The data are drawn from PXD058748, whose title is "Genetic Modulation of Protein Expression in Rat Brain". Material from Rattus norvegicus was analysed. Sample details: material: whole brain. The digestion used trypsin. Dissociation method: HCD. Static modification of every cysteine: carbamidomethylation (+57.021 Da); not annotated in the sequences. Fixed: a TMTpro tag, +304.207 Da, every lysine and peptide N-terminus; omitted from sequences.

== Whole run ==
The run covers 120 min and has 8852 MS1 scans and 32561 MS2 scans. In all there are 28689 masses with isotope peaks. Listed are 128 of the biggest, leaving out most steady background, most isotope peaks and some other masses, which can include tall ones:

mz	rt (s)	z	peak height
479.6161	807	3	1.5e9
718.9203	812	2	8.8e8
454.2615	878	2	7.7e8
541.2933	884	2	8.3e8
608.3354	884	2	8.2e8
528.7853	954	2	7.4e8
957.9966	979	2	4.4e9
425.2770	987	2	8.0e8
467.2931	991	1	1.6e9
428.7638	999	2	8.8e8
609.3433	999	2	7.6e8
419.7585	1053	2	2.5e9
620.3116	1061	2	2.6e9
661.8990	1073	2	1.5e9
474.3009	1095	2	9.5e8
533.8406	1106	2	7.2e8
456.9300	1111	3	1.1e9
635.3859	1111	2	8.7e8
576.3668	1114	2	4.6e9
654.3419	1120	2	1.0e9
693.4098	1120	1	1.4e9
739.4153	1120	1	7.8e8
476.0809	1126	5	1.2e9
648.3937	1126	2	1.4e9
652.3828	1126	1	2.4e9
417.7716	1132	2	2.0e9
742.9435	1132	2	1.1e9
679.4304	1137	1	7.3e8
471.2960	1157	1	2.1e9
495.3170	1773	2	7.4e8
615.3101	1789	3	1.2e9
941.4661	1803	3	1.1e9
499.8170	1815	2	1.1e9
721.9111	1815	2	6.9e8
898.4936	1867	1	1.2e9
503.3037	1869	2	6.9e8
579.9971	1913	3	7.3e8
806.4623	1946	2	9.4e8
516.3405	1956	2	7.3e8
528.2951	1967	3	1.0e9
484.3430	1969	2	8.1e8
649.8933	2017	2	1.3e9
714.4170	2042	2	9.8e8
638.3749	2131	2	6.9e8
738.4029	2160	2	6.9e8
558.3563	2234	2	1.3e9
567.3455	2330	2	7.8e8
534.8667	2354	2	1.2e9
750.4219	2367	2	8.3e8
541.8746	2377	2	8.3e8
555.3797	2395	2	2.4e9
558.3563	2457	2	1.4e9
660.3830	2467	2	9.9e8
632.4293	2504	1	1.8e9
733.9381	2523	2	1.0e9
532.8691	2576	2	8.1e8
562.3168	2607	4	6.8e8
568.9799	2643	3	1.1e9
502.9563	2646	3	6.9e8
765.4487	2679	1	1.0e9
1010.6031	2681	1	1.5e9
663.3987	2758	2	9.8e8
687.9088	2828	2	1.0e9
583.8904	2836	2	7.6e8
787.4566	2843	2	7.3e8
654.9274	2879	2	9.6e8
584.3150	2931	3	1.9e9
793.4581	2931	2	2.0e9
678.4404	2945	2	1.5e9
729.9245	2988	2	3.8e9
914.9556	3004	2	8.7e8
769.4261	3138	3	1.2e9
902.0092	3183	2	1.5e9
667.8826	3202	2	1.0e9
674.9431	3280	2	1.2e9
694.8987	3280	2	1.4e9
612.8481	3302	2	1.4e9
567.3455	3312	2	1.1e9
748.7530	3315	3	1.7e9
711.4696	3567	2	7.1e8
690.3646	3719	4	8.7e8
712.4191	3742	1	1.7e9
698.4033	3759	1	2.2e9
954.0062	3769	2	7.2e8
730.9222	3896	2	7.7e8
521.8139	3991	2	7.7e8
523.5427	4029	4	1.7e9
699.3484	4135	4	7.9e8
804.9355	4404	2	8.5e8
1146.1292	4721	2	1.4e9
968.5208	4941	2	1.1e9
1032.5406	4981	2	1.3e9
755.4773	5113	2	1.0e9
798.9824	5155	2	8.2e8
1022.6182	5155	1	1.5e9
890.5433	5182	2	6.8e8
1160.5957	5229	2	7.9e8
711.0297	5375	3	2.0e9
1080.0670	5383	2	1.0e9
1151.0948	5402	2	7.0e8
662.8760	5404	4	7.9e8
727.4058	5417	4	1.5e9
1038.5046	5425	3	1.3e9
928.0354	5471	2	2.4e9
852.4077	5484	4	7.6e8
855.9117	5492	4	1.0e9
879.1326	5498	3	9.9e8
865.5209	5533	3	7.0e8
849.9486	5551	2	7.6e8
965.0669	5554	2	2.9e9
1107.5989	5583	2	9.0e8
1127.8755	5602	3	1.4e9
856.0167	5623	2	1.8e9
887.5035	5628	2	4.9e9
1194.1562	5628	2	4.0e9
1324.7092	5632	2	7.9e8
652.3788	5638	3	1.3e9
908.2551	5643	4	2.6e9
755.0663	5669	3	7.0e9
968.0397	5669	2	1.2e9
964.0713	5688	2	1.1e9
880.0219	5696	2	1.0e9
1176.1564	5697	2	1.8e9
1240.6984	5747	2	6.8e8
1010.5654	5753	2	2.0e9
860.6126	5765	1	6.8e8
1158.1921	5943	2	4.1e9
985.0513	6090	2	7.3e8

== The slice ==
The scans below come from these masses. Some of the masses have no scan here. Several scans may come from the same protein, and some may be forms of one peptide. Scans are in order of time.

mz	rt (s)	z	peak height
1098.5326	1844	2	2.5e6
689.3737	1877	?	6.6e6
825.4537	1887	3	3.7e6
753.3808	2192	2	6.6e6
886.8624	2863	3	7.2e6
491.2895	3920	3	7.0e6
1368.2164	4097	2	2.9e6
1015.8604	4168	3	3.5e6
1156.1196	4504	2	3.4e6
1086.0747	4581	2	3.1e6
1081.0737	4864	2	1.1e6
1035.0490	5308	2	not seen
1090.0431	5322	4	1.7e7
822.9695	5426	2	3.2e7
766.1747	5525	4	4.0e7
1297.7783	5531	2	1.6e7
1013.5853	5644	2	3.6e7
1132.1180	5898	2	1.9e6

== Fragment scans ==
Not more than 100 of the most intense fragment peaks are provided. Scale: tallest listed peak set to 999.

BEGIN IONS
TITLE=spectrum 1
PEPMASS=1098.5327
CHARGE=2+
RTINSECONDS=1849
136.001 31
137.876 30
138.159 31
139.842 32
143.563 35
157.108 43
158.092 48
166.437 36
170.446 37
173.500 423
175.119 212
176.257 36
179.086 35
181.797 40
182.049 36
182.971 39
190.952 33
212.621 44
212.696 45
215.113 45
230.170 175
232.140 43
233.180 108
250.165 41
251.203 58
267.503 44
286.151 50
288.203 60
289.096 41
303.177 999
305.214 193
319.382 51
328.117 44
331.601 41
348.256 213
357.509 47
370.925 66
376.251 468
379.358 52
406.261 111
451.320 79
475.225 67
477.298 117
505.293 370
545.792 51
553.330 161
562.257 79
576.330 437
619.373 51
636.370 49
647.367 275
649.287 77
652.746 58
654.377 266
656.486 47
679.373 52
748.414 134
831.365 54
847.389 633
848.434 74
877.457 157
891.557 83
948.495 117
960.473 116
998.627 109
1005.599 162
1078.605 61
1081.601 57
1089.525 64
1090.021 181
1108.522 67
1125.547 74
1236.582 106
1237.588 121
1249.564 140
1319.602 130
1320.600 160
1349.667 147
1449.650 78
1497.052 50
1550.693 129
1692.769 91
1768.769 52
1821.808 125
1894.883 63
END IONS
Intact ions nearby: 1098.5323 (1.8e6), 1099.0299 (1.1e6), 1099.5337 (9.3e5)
Peaks accounted for: {"175.119": "y1 +R", "232.140": "y2 +G", "303.177": "y3 +A", "475.225": "y5 +GD", "562.257": "y6 +S", "649.287": "y7 +S", "847.389": "y9 +PT", "960.473": "y10 +L", "1319.602": "y13 +ACQ", "376.251": "b1 +A", "505.293": "b2 +E", "576.330": "b3 +A", "647.367": "b4 +A", "748.414": "b5 +T", "877.457": "b6 +E", "948.495": "b7 +A", "1108.522": "b8 +C", "1236.582": "b9 +Q", "1349.667": "b10 +L", "157.108": "y1-H2O", "158.092": "y1-NH3", "215.113": "y2-NH3", "286.151": "y3-NH3", "348.256": "a1", "477.298": "a2", "619.373": "a4", "1089.525": "parent-H2O^2", "1090.021": "parent-NH3^2", "289.096": "int. CQ", "305.214": "whole tag", "1237.588": "b9 M+1", "1320.600": "y13 M+1"}
Peptide: AEAATEACQLPTSSGDAGR
Probability correct: 0.99
Source protein: DCN1-like protein 3 (Dcun1d3, Q4V8B2)

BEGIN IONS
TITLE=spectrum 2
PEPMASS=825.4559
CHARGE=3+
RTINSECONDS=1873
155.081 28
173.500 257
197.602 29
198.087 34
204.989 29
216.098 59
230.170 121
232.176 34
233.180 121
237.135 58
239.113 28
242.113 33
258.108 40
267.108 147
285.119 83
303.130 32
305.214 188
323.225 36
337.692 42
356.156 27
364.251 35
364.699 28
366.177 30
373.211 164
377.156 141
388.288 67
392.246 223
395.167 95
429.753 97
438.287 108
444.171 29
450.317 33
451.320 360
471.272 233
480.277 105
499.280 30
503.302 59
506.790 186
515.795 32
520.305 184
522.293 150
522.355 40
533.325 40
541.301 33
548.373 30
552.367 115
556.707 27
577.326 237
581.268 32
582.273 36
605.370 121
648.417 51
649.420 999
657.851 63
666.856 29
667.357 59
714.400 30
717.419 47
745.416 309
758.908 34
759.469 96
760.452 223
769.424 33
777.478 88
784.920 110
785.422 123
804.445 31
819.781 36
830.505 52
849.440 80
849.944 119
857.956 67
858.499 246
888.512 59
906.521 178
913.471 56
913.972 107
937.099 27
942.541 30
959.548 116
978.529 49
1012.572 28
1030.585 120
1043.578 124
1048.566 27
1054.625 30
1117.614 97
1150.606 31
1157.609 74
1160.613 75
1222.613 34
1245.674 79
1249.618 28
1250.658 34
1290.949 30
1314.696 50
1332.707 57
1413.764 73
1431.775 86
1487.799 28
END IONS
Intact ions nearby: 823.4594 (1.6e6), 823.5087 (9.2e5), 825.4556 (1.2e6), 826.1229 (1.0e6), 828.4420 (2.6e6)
Peaks accounted for: {"451.320": "y1 +K", "552.367": "y2 +T", "649.420": "y3 +P", "777.478": "y4 +Q", "906.521": "y5 +E", "1043.578": "y6 +H", "522.293": "y6^2", "392.246": "b1 +S", "520.305": "b2 +Q", "577.326": "b3 +G", "745.416": "b5 +PA", "858.499": "b6 +L", "959.548": "b7 +T", "1030.585": "b8 +A", "1117.614": "b9 +S", "1245.674": "b10 +Q", "1332.707": "b11 +S", "1431.775": "b12 +V", "784.920": "b13^2 +H", "849.440": "b14^2 +E", "913.471": "b15^2 +Q", "759.469": "y4-H2O", "760.452": "y4-NH3", "888.512": "y5-H2O", "1012.572": "b8-H2O", "1314.696": "b11-H2O", "1413.764": "b12-H2O", "364.251": "a1", "717.419": "a5", "830.505": "a6", "819.781": "parent-NH3^3", "155.081": "int. GP", "198.087": "int. SQ-H2O", "216.098": "int. SQ", "237.135": "int. VH", "239.113": "int. HE-CO", "258.108": "int. EQ", "267.108": "int. HE", "285.119": "int. SQS-H2O", "303.130": "int. SQS", "366.177": "int. VHE", "377.156": "int. HEQ-H2O", "395.167": "int. HEQ", "541.301": "int. PALTAS", "305.214": "whole tag", "785.422": "b13^2 M+1", "849.944": "b14^2 M+1", "913.972": "b15^2 M+1"}
Peptide: SQGPALTASQSVHEQPTK
Probability correct: 0.99
Source protein: non-specific serine/threonine protein kinase (Tnik, A0A0G2K490)

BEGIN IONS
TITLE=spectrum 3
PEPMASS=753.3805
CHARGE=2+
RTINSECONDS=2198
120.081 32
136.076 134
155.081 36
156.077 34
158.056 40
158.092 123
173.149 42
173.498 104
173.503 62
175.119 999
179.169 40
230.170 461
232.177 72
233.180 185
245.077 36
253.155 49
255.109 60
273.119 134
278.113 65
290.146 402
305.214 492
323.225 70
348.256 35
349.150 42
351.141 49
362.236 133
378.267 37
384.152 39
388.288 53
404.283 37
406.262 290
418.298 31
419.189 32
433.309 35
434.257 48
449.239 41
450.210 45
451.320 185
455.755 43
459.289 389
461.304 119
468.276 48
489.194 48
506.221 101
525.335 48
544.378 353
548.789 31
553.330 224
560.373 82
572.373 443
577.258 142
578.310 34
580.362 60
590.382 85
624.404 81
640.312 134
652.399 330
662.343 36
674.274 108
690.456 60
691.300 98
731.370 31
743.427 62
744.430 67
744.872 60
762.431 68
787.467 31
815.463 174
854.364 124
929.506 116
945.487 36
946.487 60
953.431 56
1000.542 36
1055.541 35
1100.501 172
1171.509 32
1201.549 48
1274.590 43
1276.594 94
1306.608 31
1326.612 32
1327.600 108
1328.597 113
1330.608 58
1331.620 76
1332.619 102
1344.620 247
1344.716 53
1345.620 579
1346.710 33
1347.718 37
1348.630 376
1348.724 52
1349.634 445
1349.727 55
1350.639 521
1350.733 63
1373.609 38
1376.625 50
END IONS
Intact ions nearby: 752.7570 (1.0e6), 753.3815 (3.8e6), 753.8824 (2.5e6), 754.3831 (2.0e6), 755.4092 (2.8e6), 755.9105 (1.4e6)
Peaks accounted for: {"175.119": "y1 +R", "290.146": "y2 +D", "419.189": "y3 +E", "506.221": "y4 +S", "577.258": "y5 +A", "691.300": "y6 +N", "854.364": "y7 +Y", "953.431": "y8 +V", "1100.501": "y9 +F", "406.262": "b1 +T", "553.330": "b2 +F", "652.399": "b3 +V", "815.463": "b4 +Y", "929.506": "b5 +N", "1000.542": "b6 +A", "158.092": "y1-NH3", "273.119": "y2-NH3", "489.194": "y4-NH3", "674.274": "y6-NH3", "378.267": "a1", "525.335": "a2", "624.404": "a3", "787.467": "a4", "744.872": "parent-NH3^2", "349.150": "int. YNA", "120.081": "imm. F", "136.076": "imm. Y", "305.214": "whole tag"}
Peptide: TFVYNASEDR
Probability correct: 0.99
Source protein: Deubiquitinating protein VCPIP1 (Vcpip1, Q8CF97)

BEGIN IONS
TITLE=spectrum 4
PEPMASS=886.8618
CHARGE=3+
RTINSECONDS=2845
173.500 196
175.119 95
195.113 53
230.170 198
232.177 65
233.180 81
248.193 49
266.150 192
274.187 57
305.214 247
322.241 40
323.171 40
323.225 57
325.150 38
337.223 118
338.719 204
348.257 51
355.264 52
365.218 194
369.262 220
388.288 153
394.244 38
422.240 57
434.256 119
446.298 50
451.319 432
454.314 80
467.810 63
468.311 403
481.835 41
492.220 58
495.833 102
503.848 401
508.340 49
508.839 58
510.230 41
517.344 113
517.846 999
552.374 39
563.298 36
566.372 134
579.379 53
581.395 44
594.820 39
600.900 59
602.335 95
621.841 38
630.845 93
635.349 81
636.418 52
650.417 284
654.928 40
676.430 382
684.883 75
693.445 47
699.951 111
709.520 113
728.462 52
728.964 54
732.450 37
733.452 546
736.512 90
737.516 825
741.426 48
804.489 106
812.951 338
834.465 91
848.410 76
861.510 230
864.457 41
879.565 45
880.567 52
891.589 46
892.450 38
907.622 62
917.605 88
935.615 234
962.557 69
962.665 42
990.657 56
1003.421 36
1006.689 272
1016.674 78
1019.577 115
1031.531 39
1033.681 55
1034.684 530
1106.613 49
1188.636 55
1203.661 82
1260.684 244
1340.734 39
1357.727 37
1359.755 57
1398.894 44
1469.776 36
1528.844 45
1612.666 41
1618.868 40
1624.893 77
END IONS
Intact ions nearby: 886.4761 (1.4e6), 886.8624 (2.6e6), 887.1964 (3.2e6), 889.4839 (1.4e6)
Peaks accounted for: {"451.319": "y1 +K", "579.379": "y2 +Q", "676.430": "y3 +P", "338.719": "y3^2", "733.452": "y4 +G", "804.489": "y5 +A", "861.510": "y6 +G", "962.557": "y7 +T", "1019.577": "y8 +G", "1106.613": "y9 +S", "1203.661": "y10 +P", "602.335": "y10^2", "1260.684": "y11 +G", "630.845": "y11^2", "1359.755": "y12 +V", "1624.893": "y15 +PPA", "812.951": "y15^2", "737.516": "b1 +K", "369.262": "b1^2", "935.615": "b3 +PT", "468.311": "b3^2", "1034.684": "b4 +V", "517.846": "b4^2", "566.372": "b5^2 +P", "650.417": "b7^2 +PA", "1398.894": "b8 +V", "699.951": "b8^2", "728.462": "b9^2 +G", "621.841": "y11-H2O^2", "917.605": "b3-H2O", "1016.674": "b4-H2O", "508.839": "b4-H2O^2", "709.520": "a1", "907.622": "a3", "1006.689": "a4", "195.113": "int. PP", "266.150": "int. PPA", "365.218": "int. VPPA", "422.240": "int. PPAVG", "305.214": "whole tag", "728.964": "b9^2 M+1"}
Peptide: KPTVPPAVGPSGTGAGPQK
Probability correct: 0.99
Source protein: HCLS1-binding protein 3 (RGD1311331_predicted, A6HAL7)

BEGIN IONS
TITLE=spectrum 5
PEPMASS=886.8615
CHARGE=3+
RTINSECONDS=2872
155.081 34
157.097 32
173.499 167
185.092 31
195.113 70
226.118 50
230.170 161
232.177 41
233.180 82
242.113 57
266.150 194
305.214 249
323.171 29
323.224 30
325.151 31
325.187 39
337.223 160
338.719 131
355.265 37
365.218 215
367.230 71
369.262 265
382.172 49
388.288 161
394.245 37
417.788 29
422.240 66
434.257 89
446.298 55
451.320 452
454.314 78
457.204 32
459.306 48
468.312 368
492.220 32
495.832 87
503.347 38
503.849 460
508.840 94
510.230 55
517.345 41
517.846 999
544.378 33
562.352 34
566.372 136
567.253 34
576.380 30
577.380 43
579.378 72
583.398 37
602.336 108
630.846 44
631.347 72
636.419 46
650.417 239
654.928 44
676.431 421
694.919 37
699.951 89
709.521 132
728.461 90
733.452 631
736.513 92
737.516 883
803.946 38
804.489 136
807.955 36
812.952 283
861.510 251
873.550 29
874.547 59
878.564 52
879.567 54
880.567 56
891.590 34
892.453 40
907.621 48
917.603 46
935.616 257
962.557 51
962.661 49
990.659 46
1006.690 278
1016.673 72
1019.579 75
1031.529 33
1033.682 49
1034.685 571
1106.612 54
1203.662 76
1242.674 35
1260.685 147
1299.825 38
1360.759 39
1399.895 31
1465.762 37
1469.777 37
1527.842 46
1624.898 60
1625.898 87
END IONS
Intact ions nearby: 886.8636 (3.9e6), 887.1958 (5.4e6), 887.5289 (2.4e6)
Same precursor as scan 4 and at about the same time. Shared peaks include that scan's y8, y9, y10, y10^2, y11, y11^2, y15 and y15^2.
Peaks accounted for: {"451.320": "y1 +K", "579.378": "y2 +Q", "676.431": "y3 +P", "338.719": "y3^2", "733.452": "y4 +G", "367.230": "y4^2", "804.489": "y5 +A", "861.510": "y6 +G", "962.557": "y7 +T", "1019.579": "y8 +G", "1106.612": "y9 +S", "1203.662": "y10 +P", "602.336": "y10^2", "1260.685": "y11 +G", "630.846": "y11^2", "1527.842": "y14 +PAV", "1624.898": "y15 +P", "812.952": "y15^2", "737.516": "b1 +K", "369.262": "b1^2", "417.788": "b2^2 +P", "935.616": "b3 +T", "468.312": "b3^2", "1034.685": "b4 +V", "517.846": "b4^2", "566.372": "b5^2 +P", "1299.825": "b7 +PA", "650.417": "b7^2", "699.951": "b8^2 +V", "728.461": "b9^2 +G", "562.352": "y2-NH3", "1242.674": "y11-H2O", "803.946": "y15-H2O^2", "917.603": "b3-H2O", "459.306": "b3-H2O^2", "1016.673": "b4-H2O", "508.840": "b4-H2O^2", "709.521": "a1", "907.621": "a3", "1006.690": "a4", "155.081": "int. GP", "157.097": "int. VG", "185.092": "int. PS", "195.113": "int. PP", "226.118": "int. PQ", "242.113": "int. GPS", "266.150": "int. PPA", "325.187": "int. PAVG", "365.218": "int. VPPA", "422.240": "int. PPAVG", "305.214": "whole tag", "1625.898": "y15 M+1"}
Peptide: KPTVPPAVGPSGTGAGPQK
Probability correct: 0.99
Source protein: HCLS1-binding protein 3 (RGD1311331_predicted, A6HAL7)

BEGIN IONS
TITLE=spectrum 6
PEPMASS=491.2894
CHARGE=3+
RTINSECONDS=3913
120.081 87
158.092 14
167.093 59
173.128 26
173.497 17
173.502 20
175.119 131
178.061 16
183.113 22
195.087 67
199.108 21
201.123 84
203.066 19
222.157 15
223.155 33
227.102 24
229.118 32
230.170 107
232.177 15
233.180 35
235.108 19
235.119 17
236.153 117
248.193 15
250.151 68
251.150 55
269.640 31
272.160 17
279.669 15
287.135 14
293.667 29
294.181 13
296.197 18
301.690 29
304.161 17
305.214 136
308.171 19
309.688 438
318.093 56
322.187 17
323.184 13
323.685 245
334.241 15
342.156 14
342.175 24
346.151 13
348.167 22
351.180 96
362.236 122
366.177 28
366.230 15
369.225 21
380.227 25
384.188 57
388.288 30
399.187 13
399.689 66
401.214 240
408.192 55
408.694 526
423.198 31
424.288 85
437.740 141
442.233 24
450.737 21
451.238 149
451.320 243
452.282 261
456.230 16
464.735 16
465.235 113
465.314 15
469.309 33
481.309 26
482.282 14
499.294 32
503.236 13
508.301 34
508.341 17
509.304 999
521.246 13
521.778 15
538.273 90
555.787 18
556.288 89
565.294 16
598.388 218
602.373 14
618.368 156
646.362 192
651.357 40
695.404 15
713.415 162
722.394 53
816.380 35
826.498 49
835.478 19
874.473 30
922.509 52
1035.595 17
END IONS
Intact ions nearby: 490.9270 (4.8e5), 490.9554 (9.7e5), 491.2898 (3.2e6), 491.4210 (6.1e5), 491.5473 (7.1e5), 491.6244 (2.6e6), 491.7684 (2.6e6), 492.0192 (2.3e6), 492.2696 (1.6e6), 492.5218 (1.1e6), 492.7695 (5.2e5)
Peaks accounted for: {"451.320": "y1 +K", "598.388": "y2 +F", "713.415": "y3 +D", "826.498": "y4 +L", "482.282": "y5^2 +H", "452.282": "b1 +F", "509.304": "b2 +G", "646.362": "b3 +H", "323.685": "b3^2", "380.227": "b4^2 +L", "874.473": "b5 +D", "437.740": "b5^2", "695.404": "y3-H2O", "424.288": "a1", "481.309": "a2", "618.368": "a3", "167.093": "int. GH-CO", "195.087": "int. GH", "201.123": "int. LD-CO", "223.155": "int. HL-CO", "229.118": "int. LD", "251.150": "int. HL", "308.171": "int. GHL", "366.177": "int. HLD", "423.198": "int. GHLD", "120.081": "imm. F", "305.214": "whole tag"}
Peptide: FGHLDFK
Probability correct: 0.99
Source protein: Ras-specific guanine nucleotide-releasing factor 2 (Rasgrf2, Q99JE4)

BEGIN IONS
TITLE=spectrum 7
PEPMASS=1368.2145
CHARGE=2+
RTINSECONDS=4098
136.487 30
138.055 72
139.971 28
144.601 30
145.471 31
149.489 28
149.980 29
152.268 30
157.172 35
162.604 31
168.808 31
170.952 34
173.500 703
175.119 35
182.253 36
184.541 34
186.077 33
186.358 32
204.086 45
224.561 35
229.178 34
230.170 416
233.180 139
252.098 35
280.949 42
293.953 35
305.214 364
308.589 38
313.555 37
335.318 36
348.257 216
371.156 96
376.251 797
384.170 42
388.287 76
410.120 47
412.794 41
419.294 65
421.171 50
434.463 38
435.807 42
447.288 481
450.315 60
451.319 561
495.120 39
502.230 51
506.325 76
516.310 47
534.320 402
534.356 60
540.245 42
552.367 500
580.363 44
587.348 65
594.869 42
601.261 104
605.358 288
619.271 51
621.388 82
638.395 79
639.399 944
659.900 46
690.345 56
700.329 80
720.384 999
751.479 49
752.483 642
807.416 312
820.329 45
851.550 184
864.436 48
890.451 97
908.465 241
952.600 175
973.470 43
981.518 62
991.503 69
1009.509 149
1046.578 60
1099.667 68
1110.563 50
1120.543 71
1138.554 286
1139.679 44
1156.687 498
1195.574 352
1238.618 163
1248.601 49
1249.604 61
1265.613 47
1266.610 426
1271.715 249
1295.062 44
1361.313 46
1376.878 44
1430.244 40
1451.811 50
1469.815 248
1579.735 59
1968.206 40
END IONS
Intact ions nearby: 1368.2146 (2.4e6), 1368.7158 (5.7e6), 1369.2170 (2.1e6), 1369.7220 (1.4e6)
Peaks accounted for: {"451.319": "y1 +K", "552.367": "y2 +T", "639.399": "y3 +S", "752.483": "y4 +L", "851.550": "y5 +V", "952.600": "y6 +T", "1099.667": "y7 +F", "1156.687": "y8 +G", "1271.715": "y9 +D", "1469.815": "y11 +PT", "376.251": "b1 +A", "447.288": "b2 +A", "534.320": "b3 +S", "605.358": "b4 +A", "720.384": "b5 +D", "807.416": "b6 +S", "908.465": "b7 +T", "1009.509": "b8 +T", "1138.554": "b9 +E", "1195.574": "b10 +G", "1266.610": "b11 +A", "1579.735": "b14 +PTD", "534.356": "y2-H2O", "621.388": "y3-H2O", "1451.811": "y11-H2O", "516.310": "b3-H2O", "587.348": "b4-H2O", "890.451": "b7-H2O", "991.503": "b8-H2O", "1120.543": "b9-H2O", "1248.601": "b11-H2O", "348.257": "a1", "419.294": "a2", "506.325": "a3", "981.518": "a8", "1110.563": "a9", "1238.618": "a11", "371.156": "int. PTDG", "421.171": "int. TDGF", "619.271": "int. PTDGFT", "305.214": "whole tag", "1249.604": "b11-H2O M+1"}
Peptide: AASADSTTEGAPTDGFTVLSTK
Probability correct: 0.99
Source protein: Core histone macro-H2A.1 (Macroh2a1, Q02874)

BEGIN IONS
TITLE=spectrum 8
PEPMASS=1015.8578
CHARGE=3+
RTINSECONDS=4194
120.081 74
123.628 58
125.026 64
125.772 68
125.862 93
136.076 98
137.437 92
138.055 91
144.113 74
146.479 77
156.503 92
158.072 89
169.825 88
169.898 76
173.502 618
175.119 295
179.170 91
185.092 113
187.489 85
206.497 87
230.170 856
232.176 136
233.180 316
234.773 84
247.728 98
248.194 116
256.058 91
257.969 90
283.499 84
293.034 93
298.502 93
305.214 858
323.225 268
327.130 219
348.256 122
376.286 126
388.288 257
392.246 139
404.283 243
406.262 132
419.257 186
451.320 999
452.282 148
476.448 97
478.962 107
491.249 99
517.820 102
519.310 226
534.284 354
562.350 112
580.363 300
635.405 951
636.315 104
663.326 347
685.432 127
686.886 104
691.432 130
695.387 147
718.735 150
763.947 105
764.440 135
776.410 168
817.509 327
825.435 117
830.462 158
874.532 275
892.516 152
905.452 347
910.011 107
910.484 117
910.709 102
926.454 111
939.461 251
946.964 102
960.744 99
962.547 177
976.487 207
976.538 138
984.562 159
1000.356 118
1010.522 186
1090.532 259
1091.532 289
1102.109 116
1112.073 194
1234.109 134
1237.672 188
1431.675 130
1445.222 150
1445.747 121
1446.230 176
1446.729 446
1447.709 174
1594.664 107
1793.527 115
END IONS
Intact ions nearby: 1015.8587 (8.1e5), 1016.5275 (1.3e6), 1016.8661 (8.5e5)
Peaks accounted for: {"451.320": "y1 +K", "580.363": "y2 +E", "695.387": "y3 +D", "939.461": "y5 +DE", "419.257": "b1 +N", "534.284": "b2 +D", "663.326": "b3 +E", "776.410": "b4 +L", "905.452": "b5 +E", "976.487": "b6 +A", "1090.532": "b7 +N", "562.350": "y2-H2O", "305.214": "whole tag", "1091.532": "b7 M+1"}
Peptide: NDELEANIQDVEKDEDEK
Probability correct: 0.99
Source protein: High mobility group nucleosome-binding domain-containing protein 5 (Hmgn5, B4F777)

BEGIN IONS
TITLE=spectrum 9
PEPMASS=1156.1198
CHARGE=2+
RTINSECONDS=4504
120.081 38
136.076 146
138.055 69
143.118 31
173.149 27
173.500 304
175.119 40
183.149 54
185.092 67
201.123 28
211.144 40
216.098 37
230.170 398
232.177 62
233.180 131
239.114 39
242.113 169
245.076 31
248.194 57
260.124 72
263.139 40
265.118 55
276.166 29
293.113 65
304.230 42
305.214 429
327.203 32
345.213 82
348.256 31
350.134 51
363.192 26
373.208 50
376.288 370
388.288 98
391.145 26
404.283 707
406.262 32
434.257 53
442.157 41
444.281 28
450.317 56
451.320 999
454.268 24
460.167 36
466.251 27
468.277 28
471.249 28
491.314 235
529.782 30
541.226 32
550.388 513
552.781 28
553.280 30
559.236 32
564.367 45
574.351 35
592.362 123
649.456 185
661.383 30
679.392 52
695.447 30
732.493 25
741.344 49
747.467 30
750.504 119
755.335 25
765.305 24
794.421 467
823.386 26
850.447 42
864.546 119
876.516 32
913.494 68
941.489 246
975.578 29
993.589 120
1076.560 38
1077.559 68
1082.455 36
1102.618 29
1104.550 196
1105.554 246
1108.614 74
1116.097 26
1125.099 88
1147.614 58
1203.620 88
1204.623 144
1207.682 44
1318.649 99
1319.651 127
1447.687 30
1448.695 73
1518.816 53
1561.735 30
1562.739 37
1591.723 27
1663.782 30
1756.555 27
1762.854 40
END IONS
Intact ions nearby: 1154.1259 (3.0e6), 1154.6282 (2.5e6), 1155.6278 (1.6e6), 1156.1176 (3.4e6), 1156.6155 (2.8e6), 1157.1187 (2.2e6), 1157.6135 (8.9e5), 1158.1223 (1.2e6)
Peaks accounted for: {"451.320": "y1 +K", "550.388": "y2 +V", "649.456": "y3 +V", "750.504": "y4 +T", "864.546": "y5 +N", "993.589": "y6 +E", "1108.614": "y7 +D", "1207.682": "y8 +V", "404.283": "b1 +V", "491.314": "b2 +S", "592.362": "b3 +T", "679.392": "b4 +S", "794.421": "b5 +D", "941.489": "b6 +F", "1104.550": "b7 +Y", "1203.620": "b8 +V", "1318.649": "b9 +D", "1447.687": "b10 +E", "1561.735": "b11 +N", "732.493": "y4-H2O", "975.578": "y6-H2O", "574.351": "b3-H2O", "661.383": "b4-H2O", "376.288": "a1", "564.367": "a3", "913.494": "a6", "1076.560": "a7", "1147.614": "parent-NH3^2", "201.123": "int. TV", "216.098": "int. NT", "245.076": "int. DE", "263.139": "int. YV", "350.134": "int. SDF", "391.145": "int. STSD", "460.167": "int. DENT", "120.081": "imm. F", "136.076": "imm. Y", "305.214": "whole tag", "1105.554": "b7 M+1", "1319.651": "b9 M+1", "1562.739": "b11 M+1"}
Peptide: VSTSDFYVDENTVVK
Probability correct: 0.99
Source protein: Serpin family A member 4 (Serpina4, A0ABK0LIE8)

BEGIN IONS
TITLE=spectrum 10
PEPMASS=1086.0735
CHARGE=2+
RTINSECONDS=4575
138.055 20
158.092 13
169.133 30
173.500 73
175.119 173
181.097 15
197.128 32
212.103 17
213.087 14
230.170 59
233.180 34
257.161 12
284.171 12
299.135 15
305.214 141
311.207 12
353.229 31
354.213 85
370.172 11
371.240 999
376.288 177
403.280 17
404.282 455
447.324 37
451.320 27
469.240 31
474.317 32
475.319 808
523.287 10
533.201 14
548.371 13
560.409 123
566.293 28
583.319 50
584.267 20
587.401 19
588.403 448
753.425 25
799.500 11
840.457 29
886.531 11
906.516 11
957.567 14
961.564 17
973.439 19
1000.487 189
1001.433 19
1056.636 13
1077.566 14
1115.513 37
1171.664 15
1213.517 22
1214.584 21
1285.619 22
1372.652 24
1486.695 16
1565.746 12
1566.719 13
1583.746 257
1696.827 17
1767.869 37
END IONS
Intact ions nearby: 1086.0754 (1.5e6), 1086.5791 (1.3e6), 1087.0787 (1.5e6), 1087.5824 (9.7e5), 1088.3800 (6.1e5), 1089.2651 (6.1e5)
Peaks accounted for: {"175.119": "y1 +R", "371.240": "y3 +PV", "583.319": "y5 +PD", "753.425": "y7 +GL", "840.457": "y8 +S", "1000.487": "y9 +C", "1115.513": "y10 +D", "1214.584": "y11 +V", "1285.619": "y12 +A", "1372.652": "y13 +S", "1486.695": "y14 +N", "1583.746": "y15 +P", "1696.827": "y16 +I", "1767.869": "y17 +A", "404.282": "b1 +V", "475.319": "b2 +A", "588.403": "b3 +I", "799.500": "b5 +PN", "886.531": "b6 +S", "957.567": "b7 +A", "1056.636": "b8 +V", "1171.664": "b9 +D", "158.092": "y1-NH3", "257.161": "y2-NH3", "353.229": "y3-H2O", "354.213": "y3-NH3", "469.240": "y4-NH3", "566.293": "y5-NH3", "1565.746": "y15-H2O", "1566.719": "y15-NH3", "376.288": "a1", "447.324": "a2", "560.409": "a3", "1077.566": "parent-NH3^2", "169.133": "int. PV-CO", "197.128": "int. PV", "212.103": "int. PN", "213.087": "int. PD", "299.135": "int. PNS", "370.172": "int. PNSA", "584.267": "int. PNSAVD", "305.214": "whole tag"}
Peptide: VAIPNSAVDCSGLPDPVR
Probability correct: 0.99
Source protein: Similar to RIKEN cDNA 9330182L06 (Predicted), isoform CRA_a (Elapor2, A6K224)

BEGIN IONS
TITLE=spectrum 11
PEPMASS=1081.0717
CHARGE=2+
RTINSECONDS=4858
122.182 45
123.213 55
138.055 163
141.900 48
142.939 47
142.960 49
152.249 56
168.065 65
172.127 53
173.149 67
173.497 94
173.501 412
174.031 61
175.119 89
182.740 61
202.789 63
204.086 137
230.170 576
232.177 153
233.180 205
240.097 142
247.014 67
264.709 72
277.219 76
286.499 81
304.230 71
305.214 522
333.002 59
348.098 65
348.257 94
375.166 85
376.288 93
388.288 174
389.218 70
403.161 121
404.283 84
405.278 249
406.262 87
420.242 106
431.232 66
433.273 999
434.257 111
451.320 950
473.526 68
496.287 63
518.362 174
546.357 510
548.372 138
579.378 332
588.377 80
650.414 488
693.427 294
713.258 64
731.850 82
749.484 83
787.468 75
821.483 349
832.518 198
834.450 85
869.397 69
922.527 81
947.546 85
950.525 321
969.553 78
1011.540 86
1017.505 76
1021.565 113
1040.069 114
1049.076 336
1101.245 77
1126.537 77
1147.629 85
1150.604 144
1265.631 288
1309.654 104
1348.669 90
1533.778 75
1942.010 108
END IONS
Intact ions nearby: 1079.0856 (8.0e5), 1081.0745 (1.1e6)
Peaks accounted for: {"451.320": "y1 +K", "579.378": "y2 +Q", "650.414": "y3 +A", "749.484": "y4 +V", "1011.540": "y6 +DM[Oxidation]", "433.273": "b1 +Q", "546.357": "b2 +I", "693.427": "b3 +F", "821.483": "b4 +Q", "950.525": "b5 +E", "1021.565": "b6 +A", "1150.604": "b7 +E", "1265.631": "b8 +D", "832.518": "y5-CH4SO", "947.546": "y6-CH4SO", "1147.629": "y8-CH4SO", "1348.669": "b9-CH4SO", "405.278": "a1", "518.362": "a2", "922.527": "a5", "1049.076": "parent-CH4SO^2", "389.218": "int. IFQ", "305.214": "whole tag"}
Peptide: QIFQEAEDM[Oxidation]VAQK
Probability correct: 0.99
Source protein: Spectrin beta chain (LOC314251, A6HCB4)

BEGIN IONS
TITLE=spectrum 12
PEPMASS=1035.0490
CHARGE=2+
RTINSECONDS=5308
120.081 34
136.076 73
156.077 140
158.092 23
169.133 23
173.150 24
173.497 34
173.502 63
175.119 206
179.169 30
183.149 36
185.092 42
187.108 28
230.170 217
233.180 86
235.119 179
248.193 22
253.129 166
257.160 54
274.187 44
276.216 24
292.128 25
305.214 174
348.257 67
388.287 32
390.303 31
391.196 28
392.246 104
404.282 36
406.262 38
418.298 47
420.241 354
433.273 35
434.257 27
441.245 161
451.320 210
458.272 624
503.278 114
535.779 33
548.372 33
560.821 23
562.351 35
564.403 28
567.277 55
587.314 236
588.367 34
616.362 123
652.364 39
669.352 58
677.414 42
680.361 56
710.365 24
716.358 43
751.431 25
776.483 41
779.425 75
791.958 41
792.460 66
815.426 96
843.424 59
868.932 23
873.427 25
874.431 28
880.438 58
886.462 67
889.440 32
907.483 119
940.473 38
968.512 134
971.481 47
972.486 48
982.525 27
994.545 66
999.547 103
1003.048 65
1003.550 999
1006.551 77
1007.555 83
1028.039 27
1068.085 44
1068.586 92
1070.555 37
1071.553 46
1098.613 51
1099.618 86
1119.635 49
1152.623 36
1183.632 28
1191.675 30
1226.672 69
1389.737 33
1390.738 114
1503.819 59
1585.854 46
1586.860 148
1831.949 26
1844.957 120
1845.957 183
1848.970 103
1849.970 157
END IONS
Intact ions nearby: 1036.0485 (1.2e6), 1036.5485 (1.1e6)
Peaks accounted for: {"175.119": "y1 +R", "274.187": "y2 +V", "458.272": "y4 +PS", "587.314": "y5 +E", "716.358": "y6 +E", "815.426": "y7 +V", "886.462": "y8 +A", "999.547": "y9 +L", "1098.613": "y10 +V", "1226.672": "y11 +Q", "1389.737": "y12 +Y", "420.241": "b1 +D", "567.277": "b2 +M[Oxidation]", "680.361": "b3 +L", "843.424": "b4 +Y", "971.481": "b5 +Q", "1070.555": "b6 +V", "1183.632": "b7 +L", "158.092": "y1-NH3", "257.160": "y2-NH3", "441.245": "y4-NH3", "982.525": "y9-NH3", "1585.854": "y14-CH4SO", "503.278": "b2-CH4SO", "616.362": "b3-CH4SO", "779.425": "b4-CH4SO", "907.483": "b5-CH4SO", "1006.551": "b6-CH4SO", "1119.635": "b7-CH4SO", "392.246": "a1", "652.364": "a3", "1003.048": "parent-CH4SO^2", "391.196": "int. YQV", "136.076": "imm. Y", "305.214": "whole tag", "972.486": "b5 M+1", "1007.555": "b6-CH4SO M+1", "1071.553": "b6 M+1"}
Peptide: DM[Oxidation]LYQVLAVEEPSVR
Probability correct: 0.99
Source protein: Sepiapterin reductase (Spr, P18297)

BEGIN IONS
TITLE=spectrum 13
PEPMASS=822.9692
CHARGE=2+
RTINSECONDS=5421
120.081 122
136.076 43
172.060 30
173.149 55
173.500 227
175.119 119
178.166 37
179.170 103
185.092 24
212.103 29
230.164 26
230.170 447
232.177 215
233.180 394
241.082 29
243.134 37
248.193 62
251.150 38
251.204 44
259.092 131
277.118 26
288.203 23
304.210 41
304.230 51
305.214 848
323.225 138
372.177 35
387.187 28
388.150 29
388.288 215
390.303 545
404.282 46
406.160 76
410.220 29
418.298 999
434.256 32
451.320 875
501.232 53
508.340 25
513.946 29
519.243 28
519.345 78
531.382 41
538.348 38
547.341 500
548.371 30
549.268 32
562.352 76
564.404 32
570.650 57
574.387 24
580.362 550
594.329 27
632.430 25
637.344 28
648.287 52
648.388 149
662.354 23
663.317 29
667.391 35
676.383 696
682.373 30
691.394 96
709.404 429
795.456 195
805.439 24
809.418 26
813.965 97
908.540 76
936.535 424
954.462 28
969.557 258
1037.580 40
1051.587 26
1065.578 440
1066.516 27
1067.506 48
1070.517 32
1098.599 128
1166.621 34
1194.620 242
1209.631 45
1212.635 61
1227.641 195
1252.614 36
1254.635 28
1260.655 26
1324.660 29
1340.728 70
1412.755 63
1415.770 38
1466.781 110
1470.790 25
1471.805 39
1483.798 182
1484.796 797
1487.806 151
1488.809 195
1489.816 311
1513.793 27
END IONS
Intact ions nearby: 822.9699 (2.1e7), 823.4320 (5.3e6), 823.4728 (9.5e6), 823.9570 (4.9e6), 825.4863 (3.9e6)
Peaks accounted for: {"451.320": "y1 +K", "580.362": "y2 +E", "709.404": "y3 +E", "969.557": "y5 +FL", "1098.599": "y6 +E", "1227.641": "y7 +E", "418.298": "b1 +I", "547.341": "b2 +E", "676.383": "b3 +E", "936.535": "b5 +FL", "1065.578": "b6 +E", "1194.620": "b7 +E", "562.352": "y2-H2O", "691.394": "y3-H2O", "1209.631": "y7-H2O", "805.439": "b4-H2O", "390.303": "a1", "519.345": "a2", "648.388": "a3", "908.540": "a5", "1037.580": "a6", "1166.621": "a7", "813.965": "parent-H2O^2", "241.082": "int. EE-H2O", "243.134": "int. LE", "259.092": "int. EE", "277.118": "int. EF", "372.177": "int. LEE", "388.150": "int. EEF-H2O", "406.160": "int. EEF", "519.243": "int. EEFL", "120.081": "imm. F", "305.214": "whole tag"}
Peptide: IEEFLEEK
Probability correct: 0.95
Source protein: Chloride intracellular channel protein 6 (Clic6, Q811Q2)

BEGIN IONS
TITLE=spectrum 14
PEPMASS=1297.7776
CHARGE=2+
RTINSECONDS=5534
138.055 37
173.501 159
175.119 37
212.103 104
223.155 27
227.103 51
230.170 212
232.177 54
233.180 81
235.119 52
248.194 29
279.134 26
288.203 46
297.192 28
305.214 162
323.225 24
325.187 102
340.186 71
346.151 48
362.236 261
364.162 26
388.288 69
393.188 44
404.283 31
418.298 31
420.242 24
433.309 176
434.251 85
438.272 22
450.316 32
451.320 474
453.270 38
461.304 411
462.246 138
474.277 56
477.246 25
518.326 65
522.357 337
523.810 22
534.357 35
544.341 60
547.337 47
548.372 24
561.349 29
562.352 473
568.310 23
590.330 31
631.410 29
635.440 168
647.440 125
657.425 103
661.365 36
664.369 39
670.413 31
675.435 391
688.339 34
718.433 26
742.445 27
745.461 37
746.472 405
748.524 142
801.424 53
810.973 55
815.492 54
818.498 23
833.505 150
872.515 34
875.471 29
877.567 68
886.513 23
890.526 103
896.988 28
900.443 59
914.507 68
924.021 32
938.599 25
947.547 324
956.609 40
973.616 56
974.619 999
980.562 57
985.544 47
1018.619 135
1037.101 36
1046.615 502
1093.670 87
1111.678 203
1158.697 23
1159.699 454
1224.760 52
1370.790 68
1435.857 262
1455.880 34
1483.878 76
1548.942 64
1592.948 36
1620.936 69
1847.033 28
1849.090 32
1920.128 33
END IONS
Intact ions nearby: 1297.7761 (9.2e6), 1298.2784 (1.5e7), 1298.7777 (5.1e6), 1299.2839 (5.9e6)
Peaks accounted for: {"451.320": "y1 +K", "522.357": "y2 +A", "635.440": "y3 +L", "748.524": "y4 +L", "877.567": "y5 +E", "974.619": "y6 +P", "1111.678": "y7 +H", "1224.760": "y8 +I", "1435.857": "y10 +PN", "718.433": "y10^2", "1548.942": "y11 +L", "1849.090": "y15", "1920.128": "y16 +A", "362.236": "b1 +G", "461.304": "b2 +V", "562.352": "b3 +T", "675.435": "b4 +I", "746.472": "b5 +A", "833.505": "b6 +S", "890.526": "b7 +G", "947.547": "b8 +G", "1046.615": "b9 +V", "1159.699": "b10 +L", "1370.790": "b12 +PN", "1483.878": "b13 +I", "1620.936": "b14 +H", "810.973": "b14^2", "1847.033": "b16 +PE", "924.021": "b16^2", "980.562": "b17^2 +L", "1037.101": "b18^2 +L", "956.609": "y6-H2O", "1093.670": "y7-H2O", "544.341": "b3-H2O", "657.425": "b4-H2O", "815.492": "b6-H2O", "872.515": "b7-H2O", "433.309": "a2", "534.357": "a3", "647.440": "a4", "1018.619": "a9", "1455.880": "a13", "1592.948": "a14", "212.103": "int. PN", "227.103": "int. PE", "235.119": "int. HP", "325.187": "int. LPN", "340.186": "int. PEL", "346.151": "int. HPE-H2O", "364.162": "int. HPE", "438.272": "int. LPNI", "453.270": "int. PELL", "462.246": "int. PNIH", "477.246": "int. IHPE", "688.339": "int. PNIHPE", "305.214": "whole tag"}
Peptide: GVTIASGGVLPNIHPELLAK
Probability correct: 0.99
Source protein: Core histone macro-H2A.1 (Macroh2a1, Q02874)

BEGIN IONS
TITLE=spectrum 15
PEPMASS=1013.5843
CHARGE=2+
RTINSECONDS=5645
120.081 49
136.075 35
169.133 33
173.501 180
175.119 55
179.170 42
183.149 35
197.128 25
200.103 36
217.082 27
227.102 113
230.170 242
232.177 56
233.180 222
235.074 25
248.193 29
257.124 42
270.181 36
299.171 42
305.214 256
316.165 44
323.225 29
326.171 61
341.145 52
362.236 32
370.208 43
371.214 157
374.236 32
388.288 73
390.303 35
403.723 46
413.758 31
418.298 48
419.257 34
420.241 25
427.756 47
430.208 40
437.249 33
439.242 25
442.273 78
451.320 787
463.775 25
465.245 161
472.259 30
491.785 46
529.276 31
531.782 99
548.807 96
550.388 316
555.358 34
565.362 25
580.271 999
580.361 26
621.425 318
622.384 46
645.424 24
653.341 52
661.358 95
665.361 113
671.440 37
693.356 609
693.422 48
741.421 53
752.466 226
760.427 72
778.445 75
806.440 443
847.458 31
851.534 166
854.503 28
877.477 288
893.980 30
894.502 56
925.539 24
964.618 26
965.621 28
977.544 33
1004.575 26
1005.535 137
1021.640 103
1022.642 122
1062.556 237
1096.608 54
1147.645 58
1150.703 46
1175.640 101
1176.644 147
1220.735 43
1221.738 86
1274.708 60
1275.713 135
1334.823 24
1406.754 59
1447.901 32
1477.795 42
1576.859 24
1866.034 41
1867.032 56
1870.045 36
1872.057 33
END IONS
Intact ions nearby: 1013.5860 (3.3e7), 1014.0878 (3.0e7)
Peaks accounted for: {"451.320": "y1 +K", "550.388": "y2 +V", "621.425": "y3 +A", "752.466": "y4 +M", "851.534": "y5 +V", "964.618": "y6 +I", "1021.640": "y7 +G", "1220.735": "y9 +AQ", "465.245": "b1 +C", "580.271": "b2 +D", "693.356": "b3 +I", "806.440": "b4 +I", "877.477": "b5 +A", "1005.535": "b6 +Q", "1062.556": "b7 +G", "1175.640": "b8 +I", "1274.708": "b9 +V", "437.249": "a1", "665.361": "a3", "778.445": "a4", "977.544": "a6", "1147.645": "a8", "1004.575": "parent-H2O^2", "200.103": "int. AQ", "257.124": "int. AQG", "270.181": "int. GIV", "299.171": "int. QGI", "370.208": "int. IAQG", "305.214": "whole tag", "965.621": "y6 M+1", "1022.642": "y7 M+1"}
Peptide: CDIIAQGIVMAVK
Probability correct: 0.99
Source protein: Succinate--CoA ligase [ADP-forming] subunit beta, mitochondrial (Sucla2, A0A8I6A1U8)

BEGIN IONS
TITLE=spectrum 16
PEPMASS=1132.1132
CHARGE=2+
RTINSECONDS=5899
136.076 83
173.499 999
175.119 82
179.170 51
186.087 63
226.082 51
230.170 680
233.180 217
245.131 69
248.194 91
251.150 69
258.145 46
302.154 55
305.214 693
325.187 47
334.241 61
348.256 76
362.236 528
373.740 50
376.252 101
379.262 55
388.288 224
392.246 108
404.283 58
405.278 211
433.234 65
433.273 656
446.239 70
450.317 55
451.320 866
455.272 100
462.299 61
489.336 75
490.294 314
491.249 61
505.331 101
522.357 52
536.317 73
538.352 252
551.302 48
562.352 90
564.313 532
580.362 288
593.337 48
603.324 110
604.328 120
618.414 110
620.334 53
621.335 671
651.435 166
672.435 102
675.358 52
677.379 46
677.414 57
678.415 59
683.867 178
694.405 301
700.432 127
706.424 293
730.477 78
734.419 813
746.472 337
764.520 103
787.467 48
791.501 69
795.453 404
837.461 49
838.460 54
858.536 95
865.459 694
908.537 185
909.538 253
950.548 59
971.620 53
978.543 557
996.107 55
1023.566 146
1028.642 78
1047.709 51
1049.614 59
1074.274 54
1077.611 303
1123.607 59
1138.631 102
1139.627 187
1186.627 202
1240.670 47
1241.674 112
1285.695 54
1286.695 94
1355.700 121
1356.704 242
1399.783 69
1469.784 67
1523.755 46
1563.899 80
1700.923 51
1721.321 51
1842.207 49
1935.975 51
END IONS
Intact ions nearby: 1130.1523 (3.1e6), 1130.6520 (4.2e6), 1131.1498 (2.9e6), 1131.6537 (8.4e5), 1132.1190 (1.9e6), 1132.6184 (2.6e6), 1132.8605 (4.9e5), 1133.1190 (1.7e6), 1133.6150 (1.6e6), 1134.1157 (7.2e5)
Peaks accounted for: {"451.320": "y1 +K", "580.362": "y2 +E", "694.405": "y3 +N", "795.453": "y4 +T", "908.537": "y5 +I", "1023.566": "y6 +D", "1186.627": "y7 +Y", "1285.695": "y8 +V", "362.236": "b1 +G", "433.273": "b2 +A", "564.313": "b3 +M", "621.335": "b4 +G", "734.419": "b5 +I", "865.459": "b6 +M", "978.543": "b7 +L", "1077.611": "b8 +V", "1240.670": "b9 +Y", "1355.700": "b10 +D", "562.352": "y2-H2O", "677.379": "y3-NH3", "603.324": "b4-H2O", "334.241": "a1", "405.278": "a2", "536.317": "a3", "593.337": "a4", "706.424": "a5", "837.461": "a6", "950.548": "a7", "1049.614": "a8", "1123.607": "parent-NH3^2", "245.131": "int. IM", "302.154": "int. MGI", "491.249": "int. LVYD", "136.076": "imm. Y", "305.214": "whole tag"}
Peptide: GAMGIMLVYDITNEK
Probability correct: 0.99
Source protein: Ras-related protein Rab-8A (Rab8a, P35280) (or a close relative)

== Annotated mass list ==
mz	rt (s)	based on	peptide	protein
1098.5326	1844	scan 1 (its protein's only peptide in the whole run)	AEAATEACQLPTSSGDAGR	Dcun1d3 (rests on one peptide)
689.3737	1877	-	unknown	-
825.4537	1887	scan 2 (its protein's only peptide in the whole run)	SQGPALTASQSVHEQPTK	Tnik (rests on one peptide)
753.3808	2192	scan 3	TFVYNASEDR	Vcpip1
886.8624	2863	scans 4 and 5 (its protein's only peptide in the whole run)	KPTVPPAVGPSGTGAGPQK	HCLS1-binding protein 3 (A6HAL7) (rests on one peptide)
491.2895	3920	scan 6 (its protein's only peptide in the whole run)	FGHLDFK	Rasgrf2 (rests on one peptide)
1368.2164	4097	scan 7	AASADSTTEGAPTDGFTVLSTK	Macroh2a1
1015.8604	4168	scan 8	NDELEANIQDVEKDEDEK	Hmgn5
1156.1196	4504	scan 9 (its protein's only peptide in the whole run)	VSTSDFYVDENTVVK	Serpina4 (rests on one peptide)
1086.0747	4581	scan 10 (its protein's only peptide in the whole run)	VAIPNSAVDCSGLPDPVR	Elapor2 (rests on one peptide)
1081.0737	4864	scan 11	QIFQEAEDM[Oxidation]VAQK	Spectrin beta chain (A6HCB4)
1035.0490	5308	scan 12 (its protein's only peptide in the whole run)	DM[Oxidation]LYQVLAVEEPSVR	Spr (rests on one peptide)
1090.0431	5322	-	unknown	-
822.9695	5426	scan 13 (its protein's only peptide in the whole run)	IEEFLEEK	Clic6 (rests on one peptide)
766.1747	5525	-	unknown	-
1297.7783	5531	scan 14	GVTIASGGVLPNIHPELLAK	Macroh2a1
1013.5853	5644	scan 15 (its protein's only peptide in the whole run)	CDIIAQGIVMAVK	Sucla2 (rests on one peptide)
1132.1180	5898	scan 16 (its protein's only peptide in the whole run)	GAMGIMLVYDITNEK	Rab8a (or a close relative) (rests on one peptide)

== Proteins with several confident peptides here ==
- Scans 7 and 14: 2 peptides of Core histone macro-H2A.1 (Macroh2a1, Q02874). These scans cover residues 97-116 and 167-188 of its 368 residues.